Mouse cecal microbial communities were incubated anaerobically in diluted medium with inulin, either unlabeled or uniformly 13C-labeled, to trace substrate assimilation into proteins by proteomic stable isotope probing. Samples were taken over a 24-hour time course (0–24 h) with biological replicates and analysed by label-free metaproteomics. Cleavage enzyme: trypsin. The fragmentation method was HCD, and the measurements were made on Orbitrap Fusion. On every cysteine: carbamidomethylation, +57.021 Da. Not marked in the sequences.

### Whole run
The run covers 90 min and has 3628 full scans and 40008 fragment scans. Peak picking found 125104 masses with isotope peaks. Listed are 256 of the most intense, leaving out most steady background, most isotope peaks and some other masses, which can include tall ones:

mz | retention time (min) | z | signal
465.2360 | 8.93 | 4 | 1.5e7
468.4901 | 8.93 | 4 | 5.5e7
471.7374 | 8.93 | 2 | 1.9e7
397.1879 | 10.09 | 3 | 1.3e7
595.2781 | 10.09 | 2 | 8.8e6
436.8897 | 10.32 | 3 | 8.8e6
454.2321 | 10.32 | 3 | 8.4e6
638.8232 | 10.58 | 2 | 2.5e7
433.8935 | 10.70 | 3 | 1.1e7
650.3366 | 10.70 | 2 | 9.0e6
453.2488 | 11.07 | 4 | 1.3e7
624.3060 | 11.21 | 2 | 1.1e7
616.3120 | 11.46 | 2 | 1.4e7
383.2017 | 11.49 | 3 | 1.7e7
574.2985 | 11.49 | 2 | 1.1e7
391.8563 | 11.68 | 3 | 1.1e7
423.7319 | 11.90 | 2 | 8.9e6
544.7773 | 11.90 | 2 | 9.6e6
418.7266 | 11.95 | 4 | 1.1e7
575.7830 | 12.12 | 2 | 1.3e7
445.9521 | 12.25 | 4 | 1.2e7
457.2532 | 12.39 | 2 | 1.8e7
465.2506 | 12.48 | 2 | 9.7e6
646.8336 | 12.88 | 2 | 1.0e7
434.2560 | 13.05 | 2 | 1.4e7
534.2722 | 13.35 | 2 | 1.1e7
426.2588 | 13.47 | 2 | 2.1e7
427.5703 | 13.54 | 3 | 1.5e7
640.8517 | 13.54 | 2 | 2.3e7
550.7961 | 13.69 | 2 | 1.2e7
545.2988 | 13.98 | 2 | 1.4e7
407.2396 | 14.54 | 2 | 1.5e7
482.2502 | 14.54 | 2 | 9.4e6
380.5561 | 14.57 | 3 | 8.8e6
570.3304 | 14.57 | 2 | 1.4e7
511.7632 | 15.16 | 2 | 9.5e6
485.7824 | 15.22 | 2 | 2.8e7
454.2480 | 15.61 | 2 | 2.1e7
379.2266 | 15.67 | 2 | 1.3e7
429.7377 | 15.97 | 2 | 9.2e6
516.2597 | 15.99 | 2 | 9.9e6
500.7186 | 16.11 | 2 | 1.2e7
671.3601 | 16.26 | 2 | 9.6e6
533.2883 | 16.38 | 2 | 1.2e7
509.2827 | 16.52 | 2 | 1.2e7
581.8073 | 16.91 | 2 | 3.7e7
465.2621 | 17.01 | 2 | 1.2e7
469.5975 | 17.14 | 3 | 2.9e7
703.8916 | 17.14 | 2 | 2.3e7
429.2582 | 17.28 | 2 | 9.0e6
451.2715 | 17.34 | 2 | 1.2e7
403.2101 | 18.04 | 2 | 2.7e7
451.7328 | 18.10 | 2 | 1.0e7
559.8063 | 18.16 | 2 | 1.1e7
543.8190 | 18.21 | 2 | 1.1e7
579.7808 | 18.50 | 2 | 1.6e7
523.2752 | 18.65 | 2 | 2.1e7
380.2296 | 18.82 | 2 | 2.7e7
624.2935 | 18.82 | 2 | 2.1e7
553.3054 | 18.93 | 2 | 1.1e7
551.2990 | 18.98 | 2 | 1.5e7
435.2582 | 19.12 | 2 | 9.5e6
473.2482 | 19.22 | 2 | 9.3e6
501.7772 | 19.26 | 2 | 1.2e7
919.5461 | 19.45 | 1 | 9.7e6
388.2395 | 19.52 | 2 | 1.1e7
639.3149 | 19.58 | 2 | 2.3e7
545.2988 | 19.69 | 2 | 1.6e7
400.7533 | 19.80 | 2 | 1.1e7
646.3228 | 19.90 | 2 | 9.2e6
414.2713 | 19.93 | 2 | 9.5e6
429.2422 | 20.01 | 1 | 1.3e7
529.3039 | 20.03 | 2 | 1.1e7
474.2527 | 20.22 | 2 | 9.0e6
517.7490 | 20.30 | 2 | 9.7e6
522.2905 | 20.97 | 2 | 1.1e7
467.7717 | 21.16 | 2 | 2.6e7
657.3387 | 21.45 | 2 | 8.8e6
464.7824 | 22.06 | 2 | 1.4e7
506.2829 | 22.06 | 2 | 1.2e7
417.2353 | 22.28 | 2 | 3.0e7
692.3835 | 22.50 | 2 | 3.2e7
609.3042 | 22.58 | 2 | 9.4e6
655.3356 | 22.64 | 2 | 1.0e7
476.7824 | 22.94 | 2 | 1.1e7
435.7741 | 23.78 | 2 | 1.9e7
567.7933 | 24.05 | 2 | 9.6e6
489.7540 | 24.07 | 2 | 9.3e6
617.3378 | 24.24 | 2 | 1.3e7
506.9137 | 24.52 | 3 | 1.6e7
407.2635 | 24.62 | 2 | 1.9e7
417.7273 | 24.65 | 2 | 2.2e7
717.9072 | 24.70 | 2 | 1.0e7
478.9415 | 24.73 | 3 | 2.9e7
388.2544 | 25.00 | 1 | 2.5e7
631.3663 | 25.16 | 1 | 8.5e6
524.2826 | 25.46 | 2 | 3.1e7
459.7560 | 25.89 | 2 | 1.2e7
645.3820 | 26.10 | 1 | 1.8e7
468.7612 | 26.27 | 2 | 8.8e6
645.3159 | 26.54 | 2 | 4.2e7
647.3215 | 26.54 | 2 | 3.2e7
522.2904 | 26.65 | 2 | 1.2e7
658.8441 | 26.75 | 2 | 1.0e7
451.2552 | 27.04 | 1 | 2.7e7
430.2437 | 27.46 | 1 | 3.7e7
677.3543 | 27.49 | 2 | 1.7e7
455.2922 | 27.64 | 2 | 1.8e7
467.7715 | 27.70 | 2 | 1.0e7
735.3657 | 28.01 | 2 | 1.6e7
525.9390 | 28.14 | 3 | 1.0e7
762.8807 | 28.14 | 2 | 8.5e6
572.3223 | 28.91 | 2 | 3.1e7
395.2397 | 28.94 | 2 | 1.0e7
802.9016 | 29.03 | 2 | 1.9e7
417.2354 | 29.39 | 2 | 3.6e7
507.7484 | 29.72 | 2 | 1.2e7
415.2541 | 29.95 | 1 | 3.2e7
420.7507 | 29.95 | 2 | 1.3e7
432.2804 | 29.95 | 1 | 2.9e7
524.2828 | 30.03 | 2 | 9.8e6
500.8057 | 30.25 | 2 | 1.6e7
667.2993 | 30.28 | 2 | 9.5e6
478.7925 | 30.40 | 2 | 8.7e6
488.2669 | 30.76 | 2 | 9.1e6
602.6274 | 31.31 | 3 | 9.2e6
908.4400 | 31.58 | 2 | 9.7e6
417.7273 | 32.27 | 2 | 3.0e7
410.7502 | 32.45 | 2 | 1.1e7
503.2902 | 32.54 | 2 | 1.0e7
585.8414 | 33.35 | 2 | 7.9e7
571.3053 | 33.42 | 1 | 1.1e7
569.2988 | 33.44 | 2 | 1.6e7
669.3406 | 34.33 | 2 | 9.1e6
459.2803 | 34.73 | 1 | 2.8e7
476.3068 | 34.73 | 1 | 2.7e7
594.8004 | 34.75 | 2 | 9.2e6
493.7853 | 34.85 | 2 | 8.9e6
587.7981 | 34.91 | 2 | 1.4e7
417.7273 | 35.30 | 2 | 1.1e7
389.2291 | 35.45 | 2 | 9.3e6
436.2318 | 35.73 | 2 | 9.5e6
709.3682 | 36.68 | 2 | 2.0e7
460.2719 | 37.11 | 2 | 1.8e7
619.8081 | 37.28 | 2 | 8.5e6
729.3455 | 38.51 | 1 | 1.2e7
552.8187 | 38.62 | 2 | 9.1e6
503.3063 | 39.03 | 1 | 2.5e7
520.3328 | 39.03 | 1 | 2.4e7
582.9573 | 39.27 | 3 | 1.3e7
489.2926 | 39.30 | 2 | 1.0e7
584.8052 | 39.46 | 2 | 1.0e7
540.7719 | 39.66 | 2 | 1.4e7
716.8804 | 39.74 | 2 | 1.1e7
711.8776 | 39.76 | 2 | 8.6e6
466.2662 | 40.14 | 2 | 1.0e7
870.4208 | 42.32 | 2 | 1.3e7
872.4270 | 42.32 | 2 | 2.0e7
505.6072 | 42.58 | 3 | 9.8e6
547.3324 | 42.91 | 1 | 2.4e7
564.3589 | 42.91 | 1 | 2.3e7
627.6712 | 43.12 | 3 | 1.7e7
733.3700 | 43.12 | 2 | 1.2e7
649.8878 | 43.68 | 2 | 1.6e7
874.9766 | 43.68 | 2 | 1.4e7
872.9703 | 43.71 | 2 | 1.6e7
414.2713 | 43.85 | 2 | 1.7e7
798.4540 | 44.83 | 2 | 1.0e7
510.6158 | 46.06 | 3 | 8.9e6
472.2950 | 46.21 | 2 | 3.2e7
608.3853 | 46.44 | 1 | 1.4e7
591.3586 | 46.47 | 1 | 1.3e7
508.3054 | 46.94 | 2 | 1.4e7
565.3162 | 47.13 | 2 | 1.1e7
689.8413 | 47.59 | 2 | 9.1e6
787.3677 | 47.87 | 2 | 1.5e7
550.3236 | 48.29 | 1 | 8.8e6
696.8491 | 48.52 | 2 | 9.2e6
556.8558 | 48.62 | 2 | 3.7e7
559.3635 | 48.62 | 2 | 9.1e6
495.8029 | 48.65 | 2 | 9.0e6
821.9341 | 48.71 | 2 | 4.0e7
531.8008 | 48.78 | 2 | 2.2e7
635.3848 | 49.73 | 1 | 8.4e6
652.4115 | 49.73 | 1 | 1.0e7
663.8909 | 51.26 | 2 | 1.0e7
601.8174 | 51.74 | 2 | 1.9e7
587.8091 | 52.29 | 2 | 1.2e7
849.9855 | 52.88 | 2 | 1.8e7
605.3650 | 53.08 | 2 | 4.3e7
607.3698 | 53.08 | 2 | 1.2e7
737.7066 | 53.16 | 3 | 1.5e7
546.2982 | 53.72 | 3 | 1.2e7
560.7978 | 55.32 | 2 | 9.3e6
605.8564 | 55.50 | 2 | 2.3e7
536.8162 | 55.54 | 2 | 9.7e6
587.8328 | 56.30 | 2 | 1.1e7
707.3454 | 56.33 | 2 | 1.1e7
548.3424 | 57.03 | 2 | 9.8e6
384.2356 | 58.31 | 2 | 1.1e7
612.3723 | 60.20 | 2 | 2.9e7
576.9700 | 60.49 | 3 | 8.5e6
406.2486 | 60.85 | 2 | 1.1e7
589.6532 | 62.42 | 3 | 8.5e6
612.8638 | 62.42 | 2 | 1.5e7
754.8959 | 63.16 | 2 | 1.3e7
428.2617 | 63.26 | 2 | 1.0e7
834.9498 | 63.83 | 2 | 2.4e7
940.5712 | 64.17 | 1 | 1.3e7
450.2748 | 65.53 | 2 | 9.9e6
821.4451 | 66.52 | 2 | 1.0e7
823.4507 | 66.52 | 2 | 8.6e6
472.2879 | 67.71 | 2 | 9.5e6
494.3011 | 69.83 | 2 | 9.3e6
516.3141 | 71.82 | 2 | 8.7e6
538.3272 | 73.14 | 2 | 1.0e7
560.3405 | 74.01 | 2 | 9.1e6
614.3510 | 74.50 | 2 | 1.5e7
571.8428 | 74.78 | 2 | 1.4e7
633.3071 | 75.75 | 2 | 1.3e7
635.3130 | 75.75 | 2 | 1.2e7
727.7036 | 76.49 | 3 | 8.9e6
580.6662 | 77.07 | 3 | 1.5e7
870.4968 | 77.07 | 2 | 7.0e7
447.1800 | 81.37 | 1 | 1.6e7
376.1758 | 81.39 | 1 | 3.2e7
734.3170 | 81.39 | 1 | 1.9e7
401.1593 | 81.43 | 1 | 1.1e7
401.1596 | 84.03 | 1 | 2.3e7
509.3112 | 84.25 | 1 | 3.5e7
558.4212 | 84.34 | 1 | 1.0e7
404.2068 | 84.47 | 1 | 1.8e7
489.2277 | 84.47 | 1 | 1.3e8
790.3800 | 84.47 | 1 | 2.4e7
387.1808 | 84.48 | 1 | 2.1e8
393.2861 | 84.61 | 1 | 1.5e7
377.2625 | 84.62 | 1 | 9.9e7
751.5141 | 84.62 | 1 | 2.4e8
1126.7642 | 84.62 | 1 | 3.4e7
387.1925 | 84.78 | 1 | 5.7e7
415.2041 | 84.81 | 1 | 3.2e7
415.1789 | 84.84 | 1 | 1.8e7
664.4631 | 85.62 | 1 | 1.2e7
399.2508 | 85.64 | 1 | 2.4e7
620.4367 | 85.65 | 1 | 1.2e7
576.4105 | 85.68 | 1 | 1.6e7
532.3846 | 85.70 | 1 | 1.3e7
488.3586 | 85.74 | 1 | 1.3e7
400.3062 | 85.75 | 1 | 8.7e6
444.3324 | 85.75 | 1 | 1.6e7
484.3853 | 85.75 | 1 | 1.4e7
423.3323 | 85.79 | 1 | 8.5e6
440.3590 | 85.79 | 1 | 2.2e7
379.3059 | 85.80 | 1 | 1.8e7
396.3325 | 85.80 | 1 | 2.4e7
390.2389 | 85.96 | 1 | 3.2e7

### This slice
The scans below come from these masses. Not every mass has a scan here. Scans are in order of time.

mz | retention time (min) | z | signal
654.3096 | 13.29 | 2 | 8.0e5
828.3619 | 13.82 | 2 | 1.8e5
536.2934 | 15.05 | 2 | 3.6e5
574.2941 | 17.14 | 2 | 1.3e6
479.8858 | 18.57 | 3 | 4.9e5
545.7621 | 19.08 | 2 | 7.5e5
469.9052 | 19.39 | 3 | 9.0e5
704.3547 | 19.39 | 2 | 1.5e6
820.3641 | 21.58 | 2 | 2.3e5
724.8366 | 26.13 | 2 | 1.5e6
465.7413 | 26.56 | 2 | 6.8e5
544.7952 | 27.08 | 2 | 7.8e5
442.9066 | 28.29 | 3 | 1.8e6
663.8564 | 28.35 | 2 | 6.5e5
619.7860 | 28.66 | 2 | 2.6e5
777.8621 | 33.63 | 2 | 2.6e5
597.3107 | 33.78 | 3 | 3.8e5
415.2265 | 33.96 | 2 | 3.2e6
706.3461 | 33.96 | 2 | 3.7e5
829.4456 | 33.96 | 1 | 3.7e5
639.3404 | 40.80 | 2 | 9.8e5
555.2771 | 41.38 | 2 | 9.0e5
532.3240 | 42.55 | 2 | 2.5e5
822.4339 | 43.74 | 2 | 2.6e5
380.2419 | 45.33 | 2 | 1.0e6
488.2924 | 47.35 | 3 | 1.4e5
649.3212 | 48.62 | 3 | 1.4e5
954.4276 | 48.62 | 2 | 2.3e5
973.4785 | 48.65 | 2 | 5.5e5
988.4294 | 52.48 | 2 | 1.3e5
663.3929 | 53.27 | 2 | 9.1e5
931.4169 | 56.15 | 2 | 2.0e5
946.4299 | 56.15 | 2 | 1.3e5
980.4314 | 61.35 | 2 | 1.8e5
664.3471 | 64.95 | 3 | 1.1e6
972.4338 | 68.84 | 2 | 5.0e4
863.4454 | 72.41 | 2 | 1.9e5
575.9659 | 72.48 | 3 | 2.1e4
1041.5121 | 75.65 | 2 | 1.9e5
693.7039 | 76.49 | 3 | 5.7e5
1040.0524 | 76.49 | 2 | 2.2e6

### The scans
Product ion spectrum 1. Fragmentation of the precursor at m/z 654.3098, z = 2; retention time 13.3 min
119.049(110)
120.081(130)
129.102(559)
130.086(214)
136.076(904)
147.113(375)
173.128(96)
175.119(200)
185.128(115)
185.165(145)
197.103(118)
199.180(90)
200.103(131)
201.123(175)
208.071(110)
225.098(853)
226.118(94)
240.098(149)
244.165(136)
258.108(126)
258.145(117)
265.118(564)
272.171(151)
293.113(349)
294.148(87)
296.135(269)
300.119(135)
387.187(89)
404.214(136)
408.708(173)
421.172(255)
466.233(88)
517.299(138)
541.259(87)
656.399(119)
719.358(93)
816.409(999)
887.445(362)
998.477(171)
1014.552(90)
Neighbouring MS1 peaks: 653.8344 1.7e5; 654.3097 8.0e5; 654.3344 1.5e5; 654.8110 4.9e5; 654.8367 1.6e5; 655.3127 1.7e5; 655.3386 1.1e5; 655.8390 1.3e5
Peak annotations: 129.102: y1-H2O; 130.086: y1-NH3; 136.076: Imm-Y; 147.113: y1; 200.103: internal QA; 240.098: internal EQ-H2O; 258.108: internal EQ; 258.145: y2-H2O; 265.118: a2; 293.113: b2; 300.119: internal PSD; 387.187: y3-NH3; 404.214: y3; 408.708: y7^2; 421.172: b3; 517.299: y4; 541.259: internal PSDIQ; 719.358: y6; 816.409: y7; 887.445: y8; 998.477: y9-NH3
Matches:
* YEQAPSDIQEK: 99%

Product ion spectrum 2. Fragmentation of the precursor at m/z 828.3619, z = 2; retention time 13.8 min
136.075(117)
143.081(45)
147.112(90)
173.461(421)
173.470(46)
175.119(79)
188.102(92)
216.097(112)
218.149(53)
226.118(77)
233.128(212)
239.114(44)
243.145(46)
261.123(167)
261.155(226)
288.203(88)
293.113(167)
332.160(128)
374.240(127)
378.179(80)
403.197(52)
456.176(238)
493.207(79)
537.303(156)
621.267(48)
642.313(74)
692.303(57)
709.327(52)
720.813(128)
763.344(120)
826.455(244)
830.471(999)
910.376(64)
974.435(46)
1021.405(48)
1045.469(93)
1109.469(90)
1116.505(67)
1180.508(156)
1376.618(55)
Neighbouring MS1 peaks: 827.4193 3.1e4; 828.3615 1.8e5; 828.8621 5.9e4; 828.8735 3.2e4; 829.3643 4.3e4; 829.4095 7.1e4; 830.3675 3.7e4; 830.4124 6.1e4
Peak annotations: 136.075: Imm-Y; 147.112: y1; 188.102: a2; 216.097: b2; 218.149: y2; 332.160: internal PYA; 378.179: y3; 403.197: internal PYAA; 493.207: y4; 621.267: y5; 692.303: y6; 720.813: y13^2; 763.344: y7; 910.376: y8; 974.435: y9-CH4SO; 1021.405: y9-NH3; 1045.469: y10-CH4SO; 1109.469: y10; 1116.505: y11-CH4SO; 1180.508: y11; 1376.618: y13-CH4SO
Matches:
* NTPYAAQM(ox)AAQDCAK: 99%

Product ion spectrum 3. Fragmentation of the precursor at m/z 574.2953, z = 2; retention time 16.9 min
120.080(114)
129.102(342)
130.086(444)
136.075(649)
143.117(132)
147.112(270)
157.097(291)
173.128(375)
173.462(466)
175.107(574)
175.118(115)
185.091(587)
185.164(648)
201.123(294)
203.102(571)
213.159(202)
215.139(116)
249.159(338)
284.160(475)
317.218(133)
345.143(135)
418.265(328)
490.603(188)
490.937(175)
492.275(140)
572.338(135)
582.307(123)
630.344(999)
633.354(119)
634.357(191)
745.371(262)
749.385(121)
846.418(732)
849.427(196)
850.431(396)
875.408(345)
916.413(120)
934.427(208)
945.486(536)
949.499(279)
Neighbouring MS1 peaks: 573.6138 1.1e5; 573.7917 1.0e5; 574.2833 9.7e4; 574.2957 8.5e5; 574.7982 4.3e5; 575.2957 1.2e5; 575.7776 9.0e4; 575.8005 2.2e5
Peak annotations: 129.102: y1-H2O; 130.086: y1-NH3; 147.112: y1; 173.128: internal TV-CO; 175.107: a2; 185.091: b2-H2O; 201.123: internal TV; 203.102: b2; 284.160: b3-H2O; 317.218: y3; 418.265: y4; 630.344: y6; 745.371: y7; 846.418: y8; 945.486: y9
Matches:
* TTVTDPDTGLK: 99%

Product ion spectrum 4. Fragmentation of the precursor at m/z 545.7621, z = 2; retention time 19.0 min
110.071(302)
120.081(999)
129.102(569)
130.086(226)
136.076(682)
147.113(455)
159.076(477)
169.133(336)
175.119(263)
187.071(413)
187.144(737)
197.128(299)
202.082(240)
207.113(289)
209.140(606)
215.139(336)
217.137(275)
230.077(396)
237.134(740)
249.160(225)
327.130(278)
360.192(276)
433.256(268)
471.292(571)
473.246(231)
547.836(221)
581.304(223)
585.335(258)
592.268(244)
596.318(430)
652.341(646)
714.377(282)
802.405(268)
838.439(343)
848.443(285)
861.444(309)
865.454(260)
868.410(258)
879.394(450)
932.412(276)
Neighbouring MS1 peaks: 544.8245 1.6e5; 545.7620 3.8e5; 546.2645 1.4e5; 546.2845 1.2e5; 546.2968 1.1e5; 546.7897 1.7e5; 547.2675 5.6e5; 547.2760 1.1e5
Peak annotations: 120.081: Imm-F; 129.102: y1-H2O; 130.086: y1-NH3; 147.113: y1; 202.082: a2; 230.077: b2; 471.292: y4; 585.335: y5; 714.377: y6; 861.444: y7
Matches:
* NDFENPNLK: 99%

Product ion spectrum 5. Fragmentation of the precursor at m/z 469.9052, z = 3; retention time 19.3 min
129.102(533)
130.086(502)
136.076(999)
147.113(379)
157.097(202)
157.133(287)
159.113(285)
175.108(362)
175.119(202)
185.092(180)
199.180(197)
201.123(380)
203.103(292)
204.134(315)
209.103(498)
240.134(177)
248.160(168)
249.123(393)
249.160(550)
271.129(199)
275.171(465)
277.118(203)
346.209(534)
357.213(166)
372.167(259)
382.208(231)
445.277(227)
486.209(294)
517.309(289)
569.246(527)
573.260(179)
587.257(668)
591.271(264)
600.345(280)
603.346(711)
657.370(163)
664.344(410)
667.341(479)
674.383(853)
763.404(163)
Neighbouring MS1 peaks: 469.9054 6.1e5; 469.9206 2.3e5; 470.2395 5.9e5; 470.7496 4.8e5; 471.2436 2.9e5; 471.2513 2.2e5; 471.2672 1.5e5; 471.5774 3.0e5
Peak annotations: 129.102: y1-H2O; 130.086: y1-NH3; 136.076: Imm-Y; 147.113: y1; 201.123: internal TV; 204.134: y2; 209.103: b2; 249.123: internal TF; 275.171: y3; 346.209: y4; 372.167: b3; 445.277: y5; 486.209: b4; 569.246: b5-H2O; 587.257: b5; 603.346: y7; 674.383: y8
Matches:
* HAYNTFAGTVAAGK: 99%

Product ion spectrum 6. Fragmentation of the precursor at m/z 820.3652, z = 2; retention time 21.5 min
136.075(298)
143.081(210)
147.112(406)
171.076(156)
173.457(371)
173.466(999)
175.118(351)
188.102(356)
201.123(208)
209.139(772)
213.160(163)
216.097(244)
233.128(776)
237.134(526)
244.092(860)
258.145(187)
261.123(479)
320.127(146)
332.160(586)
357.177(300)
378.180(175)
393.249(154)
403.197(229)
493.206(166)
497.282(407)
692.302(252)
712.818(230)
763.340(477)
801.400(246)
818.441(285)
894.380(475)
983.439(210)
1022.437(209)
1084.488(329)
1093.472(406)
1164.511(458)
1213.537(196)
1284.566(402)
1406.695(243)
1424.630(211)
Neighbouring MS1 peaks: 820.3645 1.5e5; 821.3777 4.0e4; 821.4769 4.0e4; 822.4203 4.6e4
Against scan 2, the neutral mass is about 15.99 Da lighter. The peaks in common include scan 2's b2, y1, y3, y4, y6 and y7. Moved by the same mass, divided by the ion's charge: that scan's y8 to 894.380, y10 to 1093.472, y11 to 1164.511, y13^2 to 712.818.
Peak annotations: 136.075: Imm-Y; 147.112: y1; 188.102: a2; 201.123: y2-NH3; 216.097: b2; 332.160: internal PYA; 378.180: y3; 403.197: internal PYAA; 493.206: y4; 692.302: y6; 712.818: y13^2; 763.340: y7; 894.380: y8; 1022.437: y9; 1093.472: y10; 1164.511: y11; 1424.630: y13
Matches:
* NTPYAAQMAAQDCAK: 99%

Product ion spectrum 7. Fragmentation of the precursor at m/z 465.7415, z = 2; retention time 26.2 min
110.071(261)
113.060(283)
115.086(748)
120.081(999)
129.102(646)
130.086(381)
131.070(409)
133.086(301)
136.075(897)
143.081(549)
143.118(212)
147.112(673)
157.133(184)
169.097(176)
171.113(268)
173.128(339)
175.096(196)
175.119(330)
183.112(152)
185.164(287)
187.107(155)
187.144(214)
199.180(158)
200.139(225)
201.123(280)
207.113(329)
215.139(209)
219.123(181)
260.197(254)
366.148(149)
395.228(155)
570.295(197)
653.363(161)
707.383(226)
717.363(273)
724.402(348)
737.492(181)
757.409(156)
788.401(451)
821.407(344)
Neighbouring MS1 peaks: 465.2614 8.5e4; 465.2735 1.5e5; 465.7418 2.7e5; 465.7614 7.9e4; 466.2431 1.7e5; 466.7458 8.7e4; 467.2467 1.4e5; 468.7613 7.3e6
Peak annotations: 115.086: a2; 120.081: Imm-F; 129.102: y1-H2O; 130.086: y1-NH3; 136.075: Imm-Y; 143.081: b2; 147.112: y1; 260.197: y2; 366.148: internal AFM(ox); 570.295: y4; 653.363: y5-CH4SO; 717.363: y5; 724.402: y6-CH4SO; 788.401: y6
Matches:
* AAAFM(ox)YIK: 99%

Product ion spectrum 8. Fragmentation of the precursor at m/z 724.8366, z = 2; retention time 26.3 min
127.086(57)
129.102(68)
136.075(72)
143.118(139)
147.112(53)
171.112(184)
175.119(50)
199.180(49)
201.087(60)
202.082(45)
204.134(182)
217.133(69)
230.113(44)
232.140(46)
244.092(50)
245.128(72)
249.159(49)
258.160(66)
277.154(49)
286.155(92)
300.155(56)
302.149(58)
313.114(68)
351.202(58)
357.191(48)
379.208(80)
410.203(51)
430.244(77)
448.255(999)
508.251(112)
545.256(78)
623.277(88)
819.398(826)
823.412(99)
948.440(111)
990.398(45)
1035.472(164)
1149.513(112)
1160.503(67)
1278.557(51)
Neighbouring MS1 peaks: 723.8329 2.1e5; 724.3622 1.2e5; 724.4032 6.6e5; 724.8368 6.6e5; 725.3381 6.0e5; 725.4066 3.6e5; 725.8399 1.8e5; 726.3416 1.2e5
Peak annotations: 143.118: a2; 171.112: b2; 175.119: y1; 201.087: internal AE; 202.082: internal NS; 232.140: y2; 244.092: internal EN; 300.155: b3; 379.208: y3; 410.203: y7^2; 508.251: y4; 623.277: y5; 819.398: y7; 948.440: y8; 1035.472: y9; 1149.513: y10; 1278.557: y11
Matches:
* VAENSEPVDEFGR: 99%

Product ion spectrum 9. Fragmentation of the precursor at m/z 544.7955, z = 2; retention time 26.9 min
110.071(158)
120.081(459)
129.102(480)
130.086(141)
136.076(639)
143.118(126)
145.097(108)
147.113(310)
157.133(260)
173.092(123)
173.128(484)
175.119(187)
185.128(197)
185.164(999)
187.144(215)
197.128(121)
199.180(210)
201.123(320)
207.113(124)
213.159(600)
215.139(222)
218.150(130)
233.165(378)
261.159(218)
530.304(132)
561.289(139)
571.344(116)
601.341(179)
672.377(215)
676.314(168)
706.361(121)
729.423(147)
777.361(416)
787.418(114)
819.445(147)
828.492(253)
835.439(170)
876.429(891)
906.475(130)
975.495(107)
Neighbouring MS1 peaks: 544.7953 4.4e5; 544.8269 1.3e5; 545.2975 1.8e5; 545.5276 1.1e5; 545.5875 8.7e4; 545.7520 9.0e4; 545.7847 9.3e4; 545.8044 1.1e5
Peak annotations: 129.102: y1-H2O; 130.086: y1-NH3; 147.113: y1; 185.164: a2; 201.123: y2-NH3; 213.159: b2; 218.150: y2; 561.289: y5; 676.314: y6; 777.361: y7; 876.429: y8; 975.495: y9
Matches:
* IVVTDIDDAK: 99%

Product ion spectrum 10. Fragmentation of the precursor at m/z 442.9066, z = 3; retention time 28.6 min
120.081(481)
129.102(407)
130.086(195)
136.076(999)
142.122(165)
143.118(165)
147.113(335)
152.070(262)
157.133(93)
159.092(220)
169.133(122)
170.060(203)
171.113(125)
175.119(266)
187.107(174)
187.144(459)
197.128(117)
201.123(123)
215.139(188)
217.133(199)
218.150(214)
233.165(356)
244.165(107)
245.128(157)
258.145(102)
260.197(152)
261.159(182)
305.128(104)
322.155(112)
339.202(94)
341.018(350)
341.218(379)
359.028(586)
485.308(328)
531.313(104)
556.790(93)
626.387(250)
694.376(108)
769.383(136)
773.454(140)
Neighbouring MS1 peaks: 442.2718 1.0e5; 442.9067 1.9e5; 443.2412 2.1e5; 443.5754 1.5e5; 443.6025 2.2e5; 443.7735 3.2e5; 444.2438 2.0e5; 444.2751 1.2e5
Peak annotations: 120.081: Imm-F; 129.102: y1-H2O; 130.086: y1-NH3; 147.113: y1; 187.144: a2; 197.128: b2-H2O; 215.139: b2; 260.197: y2; 556.790: y9^2; 769.383: y6
Matches:
* LTPFVHENELK: 90%

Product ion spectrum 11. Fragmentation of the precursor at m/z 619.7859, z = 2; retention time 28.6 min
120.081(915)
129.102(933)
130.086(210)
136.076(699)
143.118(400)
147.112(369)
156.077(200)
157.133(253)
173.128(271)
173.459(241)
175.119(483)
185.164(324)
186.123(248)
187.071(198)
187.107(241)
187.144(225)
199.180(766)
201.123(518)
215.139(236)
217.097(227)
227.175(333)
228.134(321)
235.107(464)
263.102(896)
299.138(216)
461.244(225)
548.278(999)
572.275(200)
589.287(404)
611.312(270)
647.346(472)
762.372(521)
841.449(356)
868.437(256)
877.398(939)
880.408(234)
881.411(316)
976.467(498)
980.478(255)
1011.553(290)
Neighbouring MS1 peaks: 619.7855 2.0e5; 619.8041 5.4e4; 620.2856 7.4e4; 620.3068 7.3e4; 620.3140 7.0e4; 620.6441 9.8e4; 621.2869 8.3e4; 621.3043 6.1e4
Peak annotations: 120.081: Imm-F; 175.119: y1; 235.107: a2; 263.102: b2; 461.244: y4; 548.278: y5; 647.346: y6; 762.372: y7; 877.398: y8; 976.467: y9
Matches:
* FDVDDVSQTGR: 99%

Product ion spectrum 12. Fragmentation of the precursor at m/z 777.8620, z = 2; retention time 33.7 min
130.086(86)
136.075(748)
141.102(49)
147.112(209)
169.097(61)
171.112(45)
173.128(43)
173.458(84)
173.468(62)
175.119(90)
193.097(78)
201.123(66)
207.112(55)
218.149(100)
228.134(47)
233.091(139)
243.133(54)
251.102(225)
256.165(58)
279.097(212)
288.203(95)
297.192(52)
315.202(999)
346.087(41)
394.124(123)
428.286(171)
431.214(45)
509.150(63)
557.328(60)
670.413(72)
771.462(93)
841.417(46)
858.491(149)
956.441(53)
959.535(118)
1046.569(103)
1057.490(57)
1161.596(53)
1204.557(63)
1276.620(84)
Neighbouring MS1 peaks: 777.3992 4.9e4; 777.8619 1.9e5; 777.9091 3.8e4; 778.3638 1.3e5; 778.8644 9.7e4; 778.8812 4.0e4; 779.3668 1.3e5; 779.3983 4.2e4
Peak annotations: 130.086: y1-NH3; 136.075: Imm-Y; 141.102: internal PA-CO; 147.112: y1; 169.097: internal PA; 201.123: y2-NH3; 218.149: y2; 243.133: internal LE; 251.102: a2; 279.097: b2; 297.192: y3-H2O; 315.202: y3; 346.087: internal DDD; 394.124: b3; 428.286: y4; 431.214: internal STLE; 509.150: b4; 557.328: y5; 670.413: y6; 771.462: y7; 858.491: y8; 959.535: y9; 1046.569: y10; 1161.596: y11; 1276.620: y12
Matches:
* YDDDSTSTLEIPAK: 99%

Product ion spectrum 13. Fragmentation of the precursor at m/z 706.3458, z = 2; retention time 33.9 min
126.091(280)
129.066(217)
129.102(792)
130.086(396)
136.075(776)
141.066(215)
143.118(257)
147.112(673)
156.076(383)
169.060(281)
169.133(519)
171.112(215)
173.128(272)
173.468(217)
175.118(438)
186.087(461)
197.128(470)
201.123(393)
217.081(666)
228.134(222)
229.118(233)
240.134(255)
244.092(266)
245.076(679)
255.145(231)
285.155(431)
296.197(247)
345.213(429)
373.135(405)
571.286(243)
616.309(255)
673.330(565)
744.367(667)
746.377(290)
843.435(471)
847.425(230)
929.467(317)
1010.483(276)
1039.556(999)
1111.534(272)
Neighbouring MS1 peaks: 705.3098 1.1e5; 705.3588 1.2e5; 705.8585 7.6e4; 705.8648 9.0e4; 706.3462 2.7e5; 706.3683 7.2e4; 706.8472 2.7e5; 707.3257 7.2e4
Peak annotations: 136.075: Imm-Y; 156.076: y1; 217.081: a2; 228.134: internal VAG; 245.076: b2; 255.145: y2; 296.197: internal PVV; 373.135: b3; 616.309: y5; 673.330: y6; 744.367: y7; 843.435: y8; 1039.556: y10
Matches:
* DEQPVVAGPYTVH: 99%

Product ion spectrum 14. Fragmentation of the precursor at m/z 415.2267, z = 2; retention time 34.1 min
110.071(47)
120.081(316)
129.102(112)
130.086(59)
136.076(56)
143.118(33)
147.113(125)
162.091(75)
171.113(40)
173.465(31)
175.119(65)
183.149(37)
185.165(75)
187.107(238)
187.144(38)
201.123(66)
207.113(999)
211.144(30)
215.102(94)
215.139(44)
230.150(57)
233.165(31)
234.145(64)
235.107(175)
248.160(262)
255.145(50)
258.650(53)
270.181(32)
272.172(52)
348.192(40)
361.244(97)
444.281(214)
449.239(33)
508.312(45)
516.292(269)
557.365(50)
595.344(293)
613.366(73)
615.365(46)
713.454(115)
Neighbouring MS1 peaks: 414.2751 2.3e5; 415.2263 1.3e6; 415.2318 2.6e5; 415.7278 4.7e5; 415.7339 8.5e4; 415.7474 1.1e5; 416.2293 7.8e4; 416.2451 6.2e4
Peak annotations: 120.081: Imm-F; 129.102: y1-H2O; 130.086: y1-NH3; 147.113: y1; 187.144: internal IT-CO; 207.113: a2; 215.139: internal IT; 230.150: y2-H2O; 235.107: b2; 248.160: y2; 348.192: internal SFI; 361.244: y3; 449.239: internal SFIT; 508.312: y4; 595.344: y5
Matches:
* SFSFITK: 90%

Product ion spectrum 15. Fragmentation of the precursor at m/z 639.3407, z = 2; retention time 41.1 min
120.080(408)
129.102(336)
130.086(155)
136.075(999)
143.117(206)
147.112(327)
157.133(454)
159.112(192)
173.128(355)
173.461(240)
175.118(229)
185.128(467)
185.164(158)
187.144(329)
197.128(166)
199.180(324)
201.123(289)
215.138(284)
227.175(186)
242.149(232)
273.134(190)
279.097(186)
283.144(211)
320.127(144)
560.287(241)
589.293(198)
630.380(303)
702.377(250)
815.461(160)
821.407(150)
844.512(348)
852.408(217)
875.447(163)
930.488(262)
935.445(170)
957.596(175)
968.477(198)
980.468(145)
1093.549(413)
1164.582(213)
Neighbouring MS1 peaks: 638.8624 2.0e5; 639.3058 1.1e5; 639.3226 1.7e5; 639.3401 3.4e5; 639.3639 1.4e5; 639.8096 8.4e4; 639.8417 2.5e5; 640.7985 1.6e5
Peak annotations: none made
Matches: none found

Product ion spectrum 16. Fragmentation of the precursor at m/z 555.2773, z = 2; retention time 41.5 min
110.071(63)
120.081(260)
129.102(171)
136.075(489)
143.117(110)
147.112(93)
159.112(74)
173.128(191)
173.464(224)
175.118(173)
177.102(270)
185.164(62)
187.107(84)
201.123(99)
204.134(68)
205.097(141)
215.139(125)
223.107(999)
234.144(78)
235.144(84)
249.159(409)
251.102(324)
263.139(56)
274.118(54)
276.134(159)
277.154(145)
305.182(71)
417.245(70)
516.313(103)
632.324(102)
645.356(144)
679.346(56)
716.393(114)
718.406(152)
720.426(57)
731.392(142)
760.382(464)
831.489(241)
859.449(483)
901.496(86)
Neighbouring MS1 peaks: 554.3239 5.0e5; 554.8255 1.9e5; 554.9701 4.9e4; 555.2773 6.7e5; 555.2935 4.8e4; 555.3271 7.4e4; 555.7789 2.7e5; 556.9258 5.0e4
Peak annotations: 136.075: Imm-Y; 175.118: y1; 223.107: a2; 235.144: internal YV-CO; 251.102: b2; 263.139: internal YV; 417.245: y3; 516.313: y4; 645.356: y5; 760.382: y6; 859.449: y7
Matches:
* SYVDEVIER: 99%

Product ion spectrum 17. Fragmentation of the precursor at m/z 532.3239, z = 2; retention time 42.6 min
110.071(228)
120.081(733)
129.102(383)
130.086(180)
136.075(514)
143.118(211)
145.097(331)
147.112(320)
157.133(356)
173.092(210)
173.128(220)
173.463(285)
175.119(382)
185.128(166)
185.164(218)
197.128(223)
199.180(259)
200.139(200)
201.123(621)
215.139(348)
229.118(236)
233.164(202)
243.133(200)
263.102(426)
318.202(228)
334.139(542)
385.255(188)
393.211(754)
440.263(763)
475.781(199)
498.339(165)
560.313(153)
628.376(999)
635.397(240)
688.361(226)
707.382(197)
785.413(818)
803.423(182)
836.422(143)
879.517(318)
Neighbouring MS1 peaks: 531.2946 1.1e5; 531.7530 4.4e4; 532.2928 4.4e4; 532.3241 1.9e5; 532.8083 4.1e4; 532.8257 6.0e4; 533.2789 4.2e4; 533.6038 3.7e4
Peak annotations: 110.071: Imm-H; 120.081: Imm-F; 157.133: a2; 175.119: y1; 185.128: b2; 318.202: y5^2; 385.255: y3; 440.263: y7^2; 475.781: y8^2; 498.339: y4; 635.397: y5; 879.517: y7
Matches:
* IAPFHLPIR: 99%

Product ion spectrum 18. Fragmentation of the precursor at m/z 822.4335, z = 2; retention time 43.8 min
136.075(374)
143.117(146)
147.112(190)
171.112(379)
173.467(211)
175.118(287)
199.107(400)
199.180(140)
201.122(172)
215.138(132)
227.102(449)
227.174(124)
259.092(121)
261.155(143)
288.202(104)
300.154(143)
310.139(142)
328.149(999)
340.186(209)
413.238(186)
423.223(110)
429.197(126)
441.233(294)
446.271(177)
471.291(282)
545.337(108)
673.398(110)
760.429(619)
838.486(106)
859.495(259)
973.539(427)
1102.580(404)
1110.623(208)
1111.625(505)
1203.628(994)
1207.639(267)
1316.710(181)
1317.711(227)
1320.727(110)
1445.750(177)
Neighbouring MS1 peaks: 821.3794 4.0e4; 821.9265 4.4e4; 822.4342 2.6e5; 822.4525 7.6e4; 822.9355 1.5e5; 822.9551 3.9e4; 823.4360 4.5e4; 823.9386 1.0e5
Peak annotations: 171.112: a2; 175.118: y1; 199.107: b2; 215.138: internal IT; 227.102: internal PE; 288.202: y2; 300.154: a3; 310.139: b3-H2O; 328.149: b3; 340.186: internal PEI; 413.238: a4; 423.223: b4-H2O; 441.233: b4; 446.271: y4; 545.337: y5; 673.398: y6; 760.429: y7; 859.495: y8; 973.539: y9; 1102.580: y10; 1203.628: y11; 1316.710: y12; 1317.711: y12 iso1; 1445.750: y13
Matches:
* TPEITENVSQVSALR: 99%

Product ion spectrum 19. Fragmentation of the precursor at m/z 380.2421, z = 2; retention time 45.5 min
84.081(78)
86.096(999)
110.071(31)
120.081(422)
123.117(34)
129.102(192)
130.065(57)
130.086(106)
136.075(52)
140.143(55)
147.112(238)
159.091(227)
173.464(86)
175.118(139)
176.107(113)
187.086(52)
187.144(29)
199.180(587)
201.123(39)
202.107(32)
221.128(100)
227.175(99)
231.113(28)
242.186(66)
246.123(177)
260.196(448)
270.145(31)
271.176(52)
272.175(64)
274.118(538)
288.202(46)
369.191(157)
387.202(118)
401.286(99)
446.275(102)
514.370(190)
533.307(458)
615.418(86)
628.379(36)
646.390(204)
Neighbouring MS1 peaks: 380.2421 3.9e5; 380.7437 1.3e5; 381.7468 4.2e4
Peak annotations: 86.096: Imm-L/I; 175.118: y1; 199.180: a2; 201.123: internal IS; 227.175: b2; 271.176: y2-NH3; 288.202: y2; 446.275: y4; 533.307: y5; 628.379: y6-H2O; 646.390: y6
Matches:
* LISGTLR: 35%

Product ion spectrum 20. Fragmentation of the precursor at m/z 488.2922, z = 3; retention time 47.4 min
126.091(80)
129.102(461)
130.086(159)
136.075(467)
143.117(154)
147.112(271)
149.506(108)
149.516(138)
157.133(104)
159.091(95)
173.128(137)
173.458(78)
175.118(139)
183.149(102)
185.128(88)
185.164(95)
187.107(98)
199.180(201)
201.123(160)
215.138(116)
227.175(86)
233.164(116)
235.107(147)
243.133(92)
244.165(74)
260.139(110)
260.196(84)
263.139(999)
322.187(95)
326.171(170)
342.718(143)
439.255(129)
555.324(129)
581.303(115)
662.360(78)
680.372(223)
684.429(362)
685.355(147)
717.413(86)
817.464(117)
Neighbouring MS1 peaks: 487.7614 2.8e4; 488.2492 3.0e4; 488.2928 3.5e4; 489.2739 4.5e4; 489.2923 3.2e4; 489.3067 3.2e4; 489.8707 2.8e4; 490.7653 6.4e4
Peak annotations: none made
Matches: no confident match

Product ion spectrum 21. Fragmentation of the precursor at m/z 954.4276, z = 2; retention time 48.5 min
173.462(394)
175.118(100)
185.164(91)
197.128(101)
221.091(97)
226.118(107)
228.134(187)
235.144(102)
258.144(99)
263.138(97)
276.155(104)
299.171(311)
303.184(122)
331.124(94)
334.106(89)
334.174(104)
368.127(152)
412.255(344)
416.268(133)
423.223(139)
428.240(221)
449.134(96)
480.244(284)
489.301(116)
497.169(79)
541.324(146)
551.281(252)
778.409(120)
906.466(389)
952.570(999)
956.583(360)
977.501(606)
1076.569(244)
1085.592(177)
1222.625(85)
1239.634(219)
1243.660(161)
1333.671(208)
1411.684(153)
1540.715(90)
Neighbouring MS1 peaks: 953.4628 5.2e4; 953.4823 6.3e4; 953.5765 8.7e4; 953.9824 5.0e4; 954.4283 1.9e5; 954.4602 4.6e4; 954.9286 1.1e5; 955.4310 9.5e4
Peak annotations: 221.091: b2; 228.134: internal VAG; 258.144: y2-H2O; 276.155: y2; 299.171: internal ANI; 334.106: internal GM(ox)E; 334.174: internal YVA; 368.127: b3; 423.223: y3; 449.134: internal M(ox)EGD; 480.244: y4; 497.169: b4; 551.281: y5; 778.409: y7; 906.466: y9; 977.501: y10; 1076.569: y11; 1239.634: y12; 1411.684: y14; 1540.715: y15
Matches:
* YGM(ox)EGDYVAGANIAGFEK: 99%

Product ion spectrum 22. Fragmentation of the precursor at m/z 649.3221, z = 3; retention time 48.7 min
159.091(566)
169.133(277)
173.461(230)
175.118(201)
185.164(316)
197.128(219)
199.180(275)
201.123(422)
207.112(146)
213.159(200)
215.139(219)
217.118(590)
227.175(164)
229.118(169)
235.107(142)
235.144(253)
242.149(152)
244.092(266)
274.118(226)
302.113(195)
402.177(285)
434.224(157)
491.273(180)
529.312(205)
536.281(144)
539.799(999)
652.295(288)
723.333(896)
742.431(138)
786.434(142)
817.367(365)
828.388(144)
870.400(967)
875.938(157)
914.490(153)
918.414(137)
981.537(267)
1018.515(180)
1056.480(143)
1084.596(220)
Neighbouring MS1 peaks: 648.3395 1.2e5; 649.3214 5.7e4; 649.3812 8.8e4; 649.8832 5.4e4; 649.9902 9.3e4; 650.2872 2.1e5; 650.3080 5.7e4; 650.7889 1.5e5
Peak annotations: 175.118: y1; 244.092: b2; 817.367: y7; 918.414: y8
Matches:
* ENQLPAIYVTPEATDER: 90%

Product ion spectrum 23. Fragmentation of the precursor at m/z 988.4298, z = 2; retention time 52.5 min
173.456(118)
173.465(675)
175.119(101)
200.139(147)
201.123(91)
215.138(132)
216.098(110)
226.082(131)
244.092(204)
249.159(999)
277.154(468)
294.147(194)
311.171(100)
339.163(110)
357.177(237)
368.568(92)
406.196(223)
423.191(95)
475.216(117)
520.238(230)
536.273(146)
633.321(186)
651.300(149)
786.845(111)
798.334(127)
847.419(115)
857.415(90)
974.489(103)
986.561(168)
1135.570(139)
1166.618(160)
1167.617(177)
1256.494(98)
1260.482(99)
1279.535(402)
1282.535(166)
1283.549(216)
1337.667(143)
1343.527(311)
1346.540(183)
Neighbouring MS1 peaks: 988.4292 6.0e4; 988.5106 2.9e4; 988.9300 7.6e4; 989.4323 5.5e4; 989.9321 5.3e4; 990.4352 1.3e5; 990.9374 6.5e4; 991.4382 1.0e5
Peak annotations: 201.123: internal IS; 216.098: internal EN-CO; 226.082: internal EN-H2O; 244.092: internal EN; 249.159: a2; 277.154: b2; 294.147: y2; 339.163: internal IEN-H2O; 357.177: internal IEN; 406.196: b3; 423.191: y3; 520.238: b4; 536.273: y4; 633.321: b5; 651.300: y5; 798.334: y6; 847.419: y7-CH4SO; 1256.494: y10; 1279.535: y11-CH4SO; 1343.527: y11
Matches:
* YIENISDDDIM(ox)DLEM(ox)K: 99%

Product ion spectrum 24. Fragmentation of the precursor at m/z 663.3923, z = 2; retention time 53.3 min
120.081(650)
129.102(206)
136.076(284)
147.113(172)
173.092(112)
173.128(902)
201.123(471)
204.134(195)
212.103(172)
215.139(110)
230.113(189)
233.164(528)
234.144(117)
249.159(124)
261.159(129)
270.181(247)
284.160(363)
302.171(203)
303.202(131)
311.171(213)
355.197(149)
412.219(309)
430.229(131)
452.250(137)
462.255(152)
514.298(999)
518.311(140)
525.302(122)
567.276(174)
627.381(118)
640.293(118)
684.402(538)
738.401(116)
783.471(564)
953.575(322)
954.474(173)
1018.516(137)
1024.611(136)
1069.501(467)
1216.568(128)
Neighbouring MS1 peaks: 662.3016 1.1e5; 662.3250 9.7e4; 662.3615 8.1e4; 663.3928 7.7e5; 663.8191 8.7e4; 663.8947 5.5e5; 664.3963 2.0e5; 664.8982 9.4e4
Peak annotations: 129.102: y1-H2O; 147.113: y1; 173.092: internal TA; 173.128: a2; 201.123: b2; 204.134: y2; 212.103: internal PN; 215.139: internal LT; 230.113: internal TAG; 270.181: internal GIV; 284.160: b3-H2O; 302.171: b3; 303.202: y3; 311.171: internal PNV; 355.197: b4-H2O; 412.219: b5-H2O; 430.229: b5; 514.298: y5; 525.302: b6-H2O; 627.381: y6; 684.402: y7; 783.471: y8; 953.575: y10; 1024.611: y11
Matches:
* SLTAGIVGLPNVGK: 99%

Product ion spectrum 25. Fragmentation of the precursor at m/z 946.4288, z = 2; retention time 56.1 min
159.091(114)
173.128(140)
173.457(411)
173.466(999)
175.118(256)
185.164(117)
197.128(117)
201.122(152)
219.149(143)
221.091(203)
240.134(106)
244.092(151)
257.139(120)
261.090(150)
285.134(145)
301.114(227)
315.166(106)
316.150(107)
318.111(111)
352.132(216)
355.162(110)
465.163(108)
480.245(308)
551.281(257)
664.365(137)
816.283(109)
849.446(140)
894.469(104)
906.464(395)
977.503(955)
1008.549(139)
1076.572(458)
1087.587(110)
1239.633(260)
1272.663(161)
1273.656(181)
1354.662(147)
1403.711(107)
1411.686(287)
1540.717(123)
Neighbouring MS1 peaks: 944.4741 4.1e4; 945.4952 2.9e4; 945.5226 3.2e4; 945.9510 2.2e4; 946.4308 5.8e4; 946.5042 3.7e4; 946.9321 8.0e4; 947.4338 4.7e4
Against scan 21, this peptide measures about 16.00 Da lighter. Recurring here: that scan's y4, y5, y9, y10, y11, y12, y14 and y15. Shifted by that mass: scan 21's b3 to 352.132.
Peak annotations: 221.091: b2; 261.090: internal ME; 318.111: internal GME; 352.132: b3; 465.163: internal EGDY; 480.245: y4; 551.281: y5; 664.365: y6; 816.283: b7; 849.446: y8; 906.464: y9; 977.503: y10; 1076.572: y11; 1239.633: y12; 1354.662: y13; 1411.686: y14; 1540.717: y15
Matches:
* YGMEGDYVAGANIAGFEK: 99%

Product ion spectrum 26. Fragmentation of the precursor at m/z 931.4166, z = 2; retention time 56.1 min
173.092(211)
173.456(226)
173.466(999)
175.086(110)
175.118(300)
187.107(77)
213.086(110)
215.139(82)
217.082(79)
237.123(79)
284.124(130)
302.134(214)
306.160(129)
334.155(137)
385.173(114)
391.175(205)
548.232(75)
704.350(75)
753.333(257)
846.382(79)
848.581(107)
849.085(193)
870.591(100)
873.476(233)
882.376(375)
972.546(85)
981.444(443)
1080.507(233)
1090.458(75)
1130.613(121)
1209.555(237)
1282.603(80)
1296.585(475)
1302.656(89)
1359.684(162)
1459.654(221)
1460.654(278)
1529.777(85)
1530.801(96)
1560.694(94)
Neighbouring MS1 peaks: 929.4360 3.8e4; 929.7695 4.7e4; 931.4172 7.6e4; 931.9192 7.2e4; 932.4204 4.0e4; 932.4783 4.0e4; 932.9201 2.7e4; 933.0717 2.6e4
Peak annotations: 173.092: b2; 175.118: y1; 217.082: internal SE; 284.124: b3-H2O; 302.134: b3; 385.173: b4-H2O; 548.232: b5-H2O; 753.333: y6; 882.376: y7; 981.444: y8; 1080.507: y9; 1209.555: y10; 1296.585: y11; 1459.654: y12; 1460.654: y12 iso1; 1560.694: y13
Matches:
* TAETYSEVVEGMQFDR: 99%

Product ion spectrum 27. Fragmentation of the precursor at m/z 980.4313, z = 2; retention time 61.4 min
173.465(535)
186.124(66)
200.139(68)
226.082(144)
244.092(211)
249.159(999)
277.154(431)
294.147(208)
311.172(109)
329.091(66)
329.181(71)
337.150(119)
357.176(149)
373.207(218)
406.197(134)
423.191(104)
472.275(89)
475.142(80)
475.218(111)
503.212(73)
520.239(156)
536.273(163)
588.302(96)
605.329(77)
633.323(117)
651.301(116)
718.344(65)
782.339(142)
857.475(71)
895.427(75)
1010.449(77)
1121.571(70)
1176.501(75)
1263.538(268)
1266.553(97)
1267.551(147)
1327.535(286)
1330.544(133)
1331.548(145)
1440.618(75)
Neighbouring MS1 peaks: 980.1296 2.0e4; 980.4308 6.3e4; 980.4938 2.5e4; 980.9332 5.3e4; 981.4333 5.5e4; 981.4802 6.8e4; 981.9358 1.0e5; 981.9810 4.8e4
Relative to scan 23, this peptide measures about 16.00 Da lighter. Recurring here: scan 23's b2, b3, b4, b5, y2, y3, y4 and y5. Shifted by that mass: that scan's y6 to 782.339, y11 to 1327.535.
Peak annotations: 226.082: internal EN-H2O; 244.092: internal EN; 249.159: a2; 277.154: b2; 294.147: y2; 357.176: internal IEN; 406.197: b3; 423.191: y3; 472.275: y4-CH4SO; 503.212: b4-NH3; 520.239: b4; 536.273: y4; 605.329: a5; 633.323: b5; 651.301: y5; 718.344: y6-CH4SO; 782.339: y6; 895.427: y7; 1010.449: y8; 1176.501: y10-CH4SO; 1263.538: y11-CH4SO; 1327.535: y11; 1440.618: y12
Matches:
* YIENISDDDIMDLEM(ox)K: 99%

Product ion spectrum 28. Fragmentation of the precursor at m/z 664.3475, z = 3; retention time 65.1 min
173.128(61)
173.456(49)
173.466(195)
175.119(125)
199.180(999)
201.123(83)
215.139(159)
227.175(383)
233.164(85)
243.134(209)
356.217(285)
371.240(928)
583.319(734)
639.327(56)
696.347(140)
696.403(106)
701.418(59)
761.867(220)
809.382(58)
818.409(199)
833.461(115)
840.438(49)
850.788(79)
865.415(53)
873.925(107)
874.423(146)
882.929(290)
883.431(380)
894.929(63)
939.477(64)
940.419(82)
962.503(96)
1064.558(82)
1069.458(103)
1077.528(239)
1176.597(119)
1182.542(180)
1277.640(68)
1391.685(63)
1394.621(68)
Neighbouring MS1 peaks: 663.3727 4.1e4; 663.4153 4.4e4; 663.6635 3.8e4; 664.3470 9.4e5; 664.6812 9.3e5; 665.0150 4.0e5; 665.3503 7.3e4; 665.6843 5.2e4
Peak annotations: 175.119: y1; 199.180: a2; 215.139: internal LE-CO; 227.175: b2; 243.134: internal LE; 356.217: b3; 371.240: y3; 583.319: y5; 696.403: y6
Matches:
* ILELM(ox)DAVDNYIPDPVR picked at isotope +2: 75%

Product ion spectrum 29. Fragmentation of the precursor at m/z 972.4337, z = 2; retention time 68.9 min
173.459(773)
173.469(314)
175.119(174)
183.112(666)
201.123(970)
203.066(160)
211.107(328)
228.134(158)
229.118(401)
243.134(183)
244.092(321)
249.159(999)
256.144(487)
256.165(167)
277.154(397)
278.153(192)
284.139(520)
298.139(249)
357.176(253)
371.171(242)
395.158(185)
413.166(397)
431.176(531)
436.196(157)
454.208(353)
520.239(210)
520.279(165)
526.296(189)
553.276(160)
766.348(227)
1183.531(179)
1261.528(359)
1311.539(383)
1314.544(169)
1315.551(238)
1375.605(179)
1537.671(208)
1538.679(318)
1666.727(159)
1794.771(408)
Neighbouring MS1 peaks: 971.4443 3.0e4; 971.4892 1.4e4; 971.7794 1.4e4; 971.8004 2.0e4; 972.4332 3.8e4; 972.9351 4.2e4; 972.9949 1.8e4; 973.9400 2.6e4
Against scan 27, this peptide measures about 16.00 Da lighter. Recurring here: scan 27's b2 and b4. Moved by the same mass: that scan's y2 to 278.153, y4 to 520.279, y6 to 766.348, y11 to 1311.539.
Peak annotations: 249.159: a2; 277.154: b2; 278.153: y2; 357.176: internal IEN; 431.176: internal ISDD; 520.239: b4; 520.279: y4; 766.348: y6; 1311.539: y11; 1537.671: b13; 1538.679: y13; 1666.727: b14
Matches:
* YIENISDDDIMDLEMK: 99%

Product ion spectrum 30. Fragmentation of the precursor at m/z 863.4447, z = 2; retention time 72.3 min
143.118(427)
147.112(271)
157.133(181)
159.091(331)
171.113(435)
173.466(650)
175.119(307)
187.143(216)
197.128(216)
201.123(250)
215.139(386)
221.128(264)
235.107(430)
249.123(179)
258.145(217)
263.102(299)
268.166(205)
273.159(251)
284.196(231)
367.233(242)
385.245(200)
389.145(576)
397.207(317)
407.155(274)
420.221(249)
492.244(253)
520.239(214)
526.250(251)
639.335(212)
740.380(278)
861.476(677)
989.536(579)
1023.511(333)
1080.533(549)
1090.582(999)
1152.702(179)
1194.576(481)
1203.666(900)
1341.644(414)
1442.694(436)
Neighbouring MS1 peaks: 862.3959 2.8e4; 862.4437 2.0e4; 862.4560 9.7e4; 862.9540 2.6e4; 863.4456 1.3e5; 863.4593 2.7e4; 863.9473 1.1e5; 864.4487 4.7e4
Peak annotations: 143.118: a2; 147.112: y1; 159.091: Imm-W; 171.113: b2; 284.196: b3; 367.233: b4-H2O; 385.245: b4; 397.207: y3; 526.250: y4; 639.335: y5; 740.380: y6; 1023.511: y8; 1080.533: y9; 1194.576: y10; 1341.644: y11; 1442.694: y12
Matches:
* VAITFNGPWTLESYK: 99%

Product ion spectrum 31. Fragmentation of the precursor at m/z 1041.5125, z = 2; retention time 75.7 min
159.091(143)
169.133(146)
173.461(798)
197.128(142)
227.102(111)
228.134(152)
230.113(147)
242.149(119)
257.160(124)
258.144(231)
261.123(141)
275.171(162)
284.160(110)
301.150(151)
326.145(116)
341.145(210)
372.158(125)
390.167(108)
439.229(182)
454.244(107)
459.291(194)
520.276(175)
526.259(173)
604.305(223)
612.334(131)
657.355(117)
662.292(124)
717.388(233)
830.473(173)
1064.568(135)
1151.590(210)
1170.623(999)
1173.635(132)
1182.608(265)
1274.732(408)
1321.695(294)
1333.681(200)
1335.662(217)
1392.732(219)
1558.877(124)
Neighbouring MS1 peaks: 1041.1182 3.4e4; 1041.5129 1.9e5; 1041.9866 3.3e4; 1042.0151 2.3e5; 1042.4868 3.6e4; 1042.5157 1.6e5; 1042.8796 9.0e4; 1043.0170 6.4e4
Peak annotations: 159.091: Imm-W; 257.160: y2-H2O; 258.144: y2-NH3; 261.123: b2; 275.171: y2; 459.291: y4; 1064.568: y9; 1151.590: y10; 1321.695: y12
Matches:
* YPAN(deam)WQGLSFETLDAIQK: 75%
* YPANWQ(deam)GLSFETLDAIQK: 15%
Too few site-determining ions to place the modification firmly.

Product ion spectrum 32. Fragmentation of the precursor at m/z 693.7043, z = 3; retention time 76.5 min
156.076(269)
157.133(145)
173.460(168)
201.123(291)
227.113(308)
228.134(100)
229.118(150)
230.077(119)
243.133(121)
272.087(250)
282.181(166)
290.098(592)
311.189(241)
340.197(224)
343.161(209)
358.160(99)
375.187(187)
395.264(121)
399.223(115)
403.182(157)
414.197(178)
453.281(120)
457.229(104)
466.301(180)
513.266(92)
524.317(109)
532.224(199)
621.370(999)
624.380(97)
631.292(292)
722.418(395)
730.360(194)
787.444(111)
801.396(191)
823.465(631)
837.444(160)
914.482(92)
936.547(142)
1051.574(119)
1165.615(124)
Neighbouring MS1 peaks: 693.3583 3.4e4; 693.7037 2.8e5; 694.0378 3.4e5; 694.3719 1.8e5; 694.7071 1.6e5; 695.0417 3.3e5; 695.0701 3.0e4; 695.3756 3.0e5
Peak annotations: 156.076: y1; 201.123: internal DI-CO; 227.113: y2; 228.134: internal IN; 229.118: internal DI; 230.077: internal ND; 243.133: internal IE; 272.087: b3-H2O; 282.181: internal PAL; 290.098: b3; 311.189: y6^2; 340.197: y3; 343.161: internal IND; 358.160: internal DIE; 375.187: a4; 395.264: internal PALL; 399.223: internal EVVA; 403.182: b4; 414.197: internal AIND; 453.281: y4; 457.229: internal DIEV; 466.301: internal PALLA; 524.317: y5; 532.224: b5; 621.370: y6; 631.292: b6; 722.418: y7; 730.360: b7; 801.396: b8; 823.465: y8; 914.482: b9; 936.547: y9; 1051.574: y10; 1165.615: y11
Matches:
* SSDIEVVAINDLTTPALLAH: 99%

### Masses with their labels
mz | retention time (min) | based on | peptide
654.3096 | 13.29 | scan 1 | YEQAPSDIQEK
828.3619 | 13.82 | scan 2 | NTPYAAQM(ox)AAQDCAK
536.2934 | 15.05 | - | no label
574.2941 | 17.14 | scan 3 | TTVTDPDTGLK
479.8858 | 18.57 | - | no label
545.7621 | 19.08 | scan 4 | NDFENPNLK
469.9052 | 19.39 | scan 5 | HAYNTFAGTVAAGK
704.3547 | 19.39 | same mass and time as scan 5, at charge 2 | HAYNTFAGTVAAGK
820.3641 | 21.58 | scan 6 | NTPYAAQMAAQDCAK
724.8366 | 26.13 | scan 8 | VAENSEPVDEFGR
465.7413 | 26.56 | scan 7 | AAAFM(ox)YIK
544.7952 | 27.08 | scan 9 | IVVTDIDDAK
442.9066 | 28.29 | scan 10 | LTPFVHENELK
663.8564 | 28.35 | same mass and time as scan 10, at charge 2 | LTPFVHENELK
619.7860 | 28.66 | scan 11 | FDVDDVSQTGR
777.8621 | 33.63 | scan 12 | YDDDSTSTLEIPAK
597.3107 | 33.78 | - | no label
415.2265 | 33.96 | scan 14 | SFSFITK
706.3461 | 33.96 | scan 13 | DEQPVVAGPYTVH
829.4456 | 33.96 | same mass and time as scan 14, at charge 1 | SFSFITK
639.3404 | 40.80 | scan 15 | no label
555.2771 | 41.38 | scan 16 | SYVDEVIER
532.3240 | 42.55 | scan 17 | IAPFHLPIR
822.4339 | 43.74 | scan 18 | TPEITENVSQVSALR
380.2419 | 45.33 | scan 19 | LISGTLR (only a guess)
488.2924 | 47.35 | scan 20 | no label
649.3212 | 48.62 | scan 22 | ENQLPAIYVTPEATDER
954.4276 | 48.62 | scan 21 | YGM(ox)EGDYVAGANIAGFEK
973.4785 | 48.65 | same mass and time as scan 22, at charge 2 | ENQLPAIYVTPEATDER
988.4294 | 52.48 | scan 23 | YIENISDDDIM(ox)DLEM(ox)K
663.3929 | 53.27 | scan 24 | SLTAGIVGLPNVGK
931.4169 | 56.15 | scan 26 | TAETYSEVVEGMQFDR
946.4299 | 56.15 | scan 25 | YGMEGDYVAGANIAGFEK
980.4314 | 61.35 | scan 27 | YIENISDDDIMDLEM(ox)K
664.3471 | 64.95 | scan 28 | ILELM(ox)DAVDNYIPDPVR picked at isotope +2 (uncertain)
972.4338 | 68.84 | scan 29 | YIENISDDDIMDLEMK
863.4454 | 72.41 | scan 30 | VAITFNGPWTLESYK
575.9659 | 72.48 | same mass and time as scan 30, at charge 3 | VAITFNGPWTLESYK
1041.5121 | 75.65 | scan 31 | YPAN(deam)WQGLSFETLDAIQK (site uncertain)
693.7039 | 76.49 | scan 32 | SSDIEVVAINDLTTPALLAH
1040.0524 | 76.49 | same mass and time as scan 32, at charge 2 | SSDIEVVAINDLTTPALLAH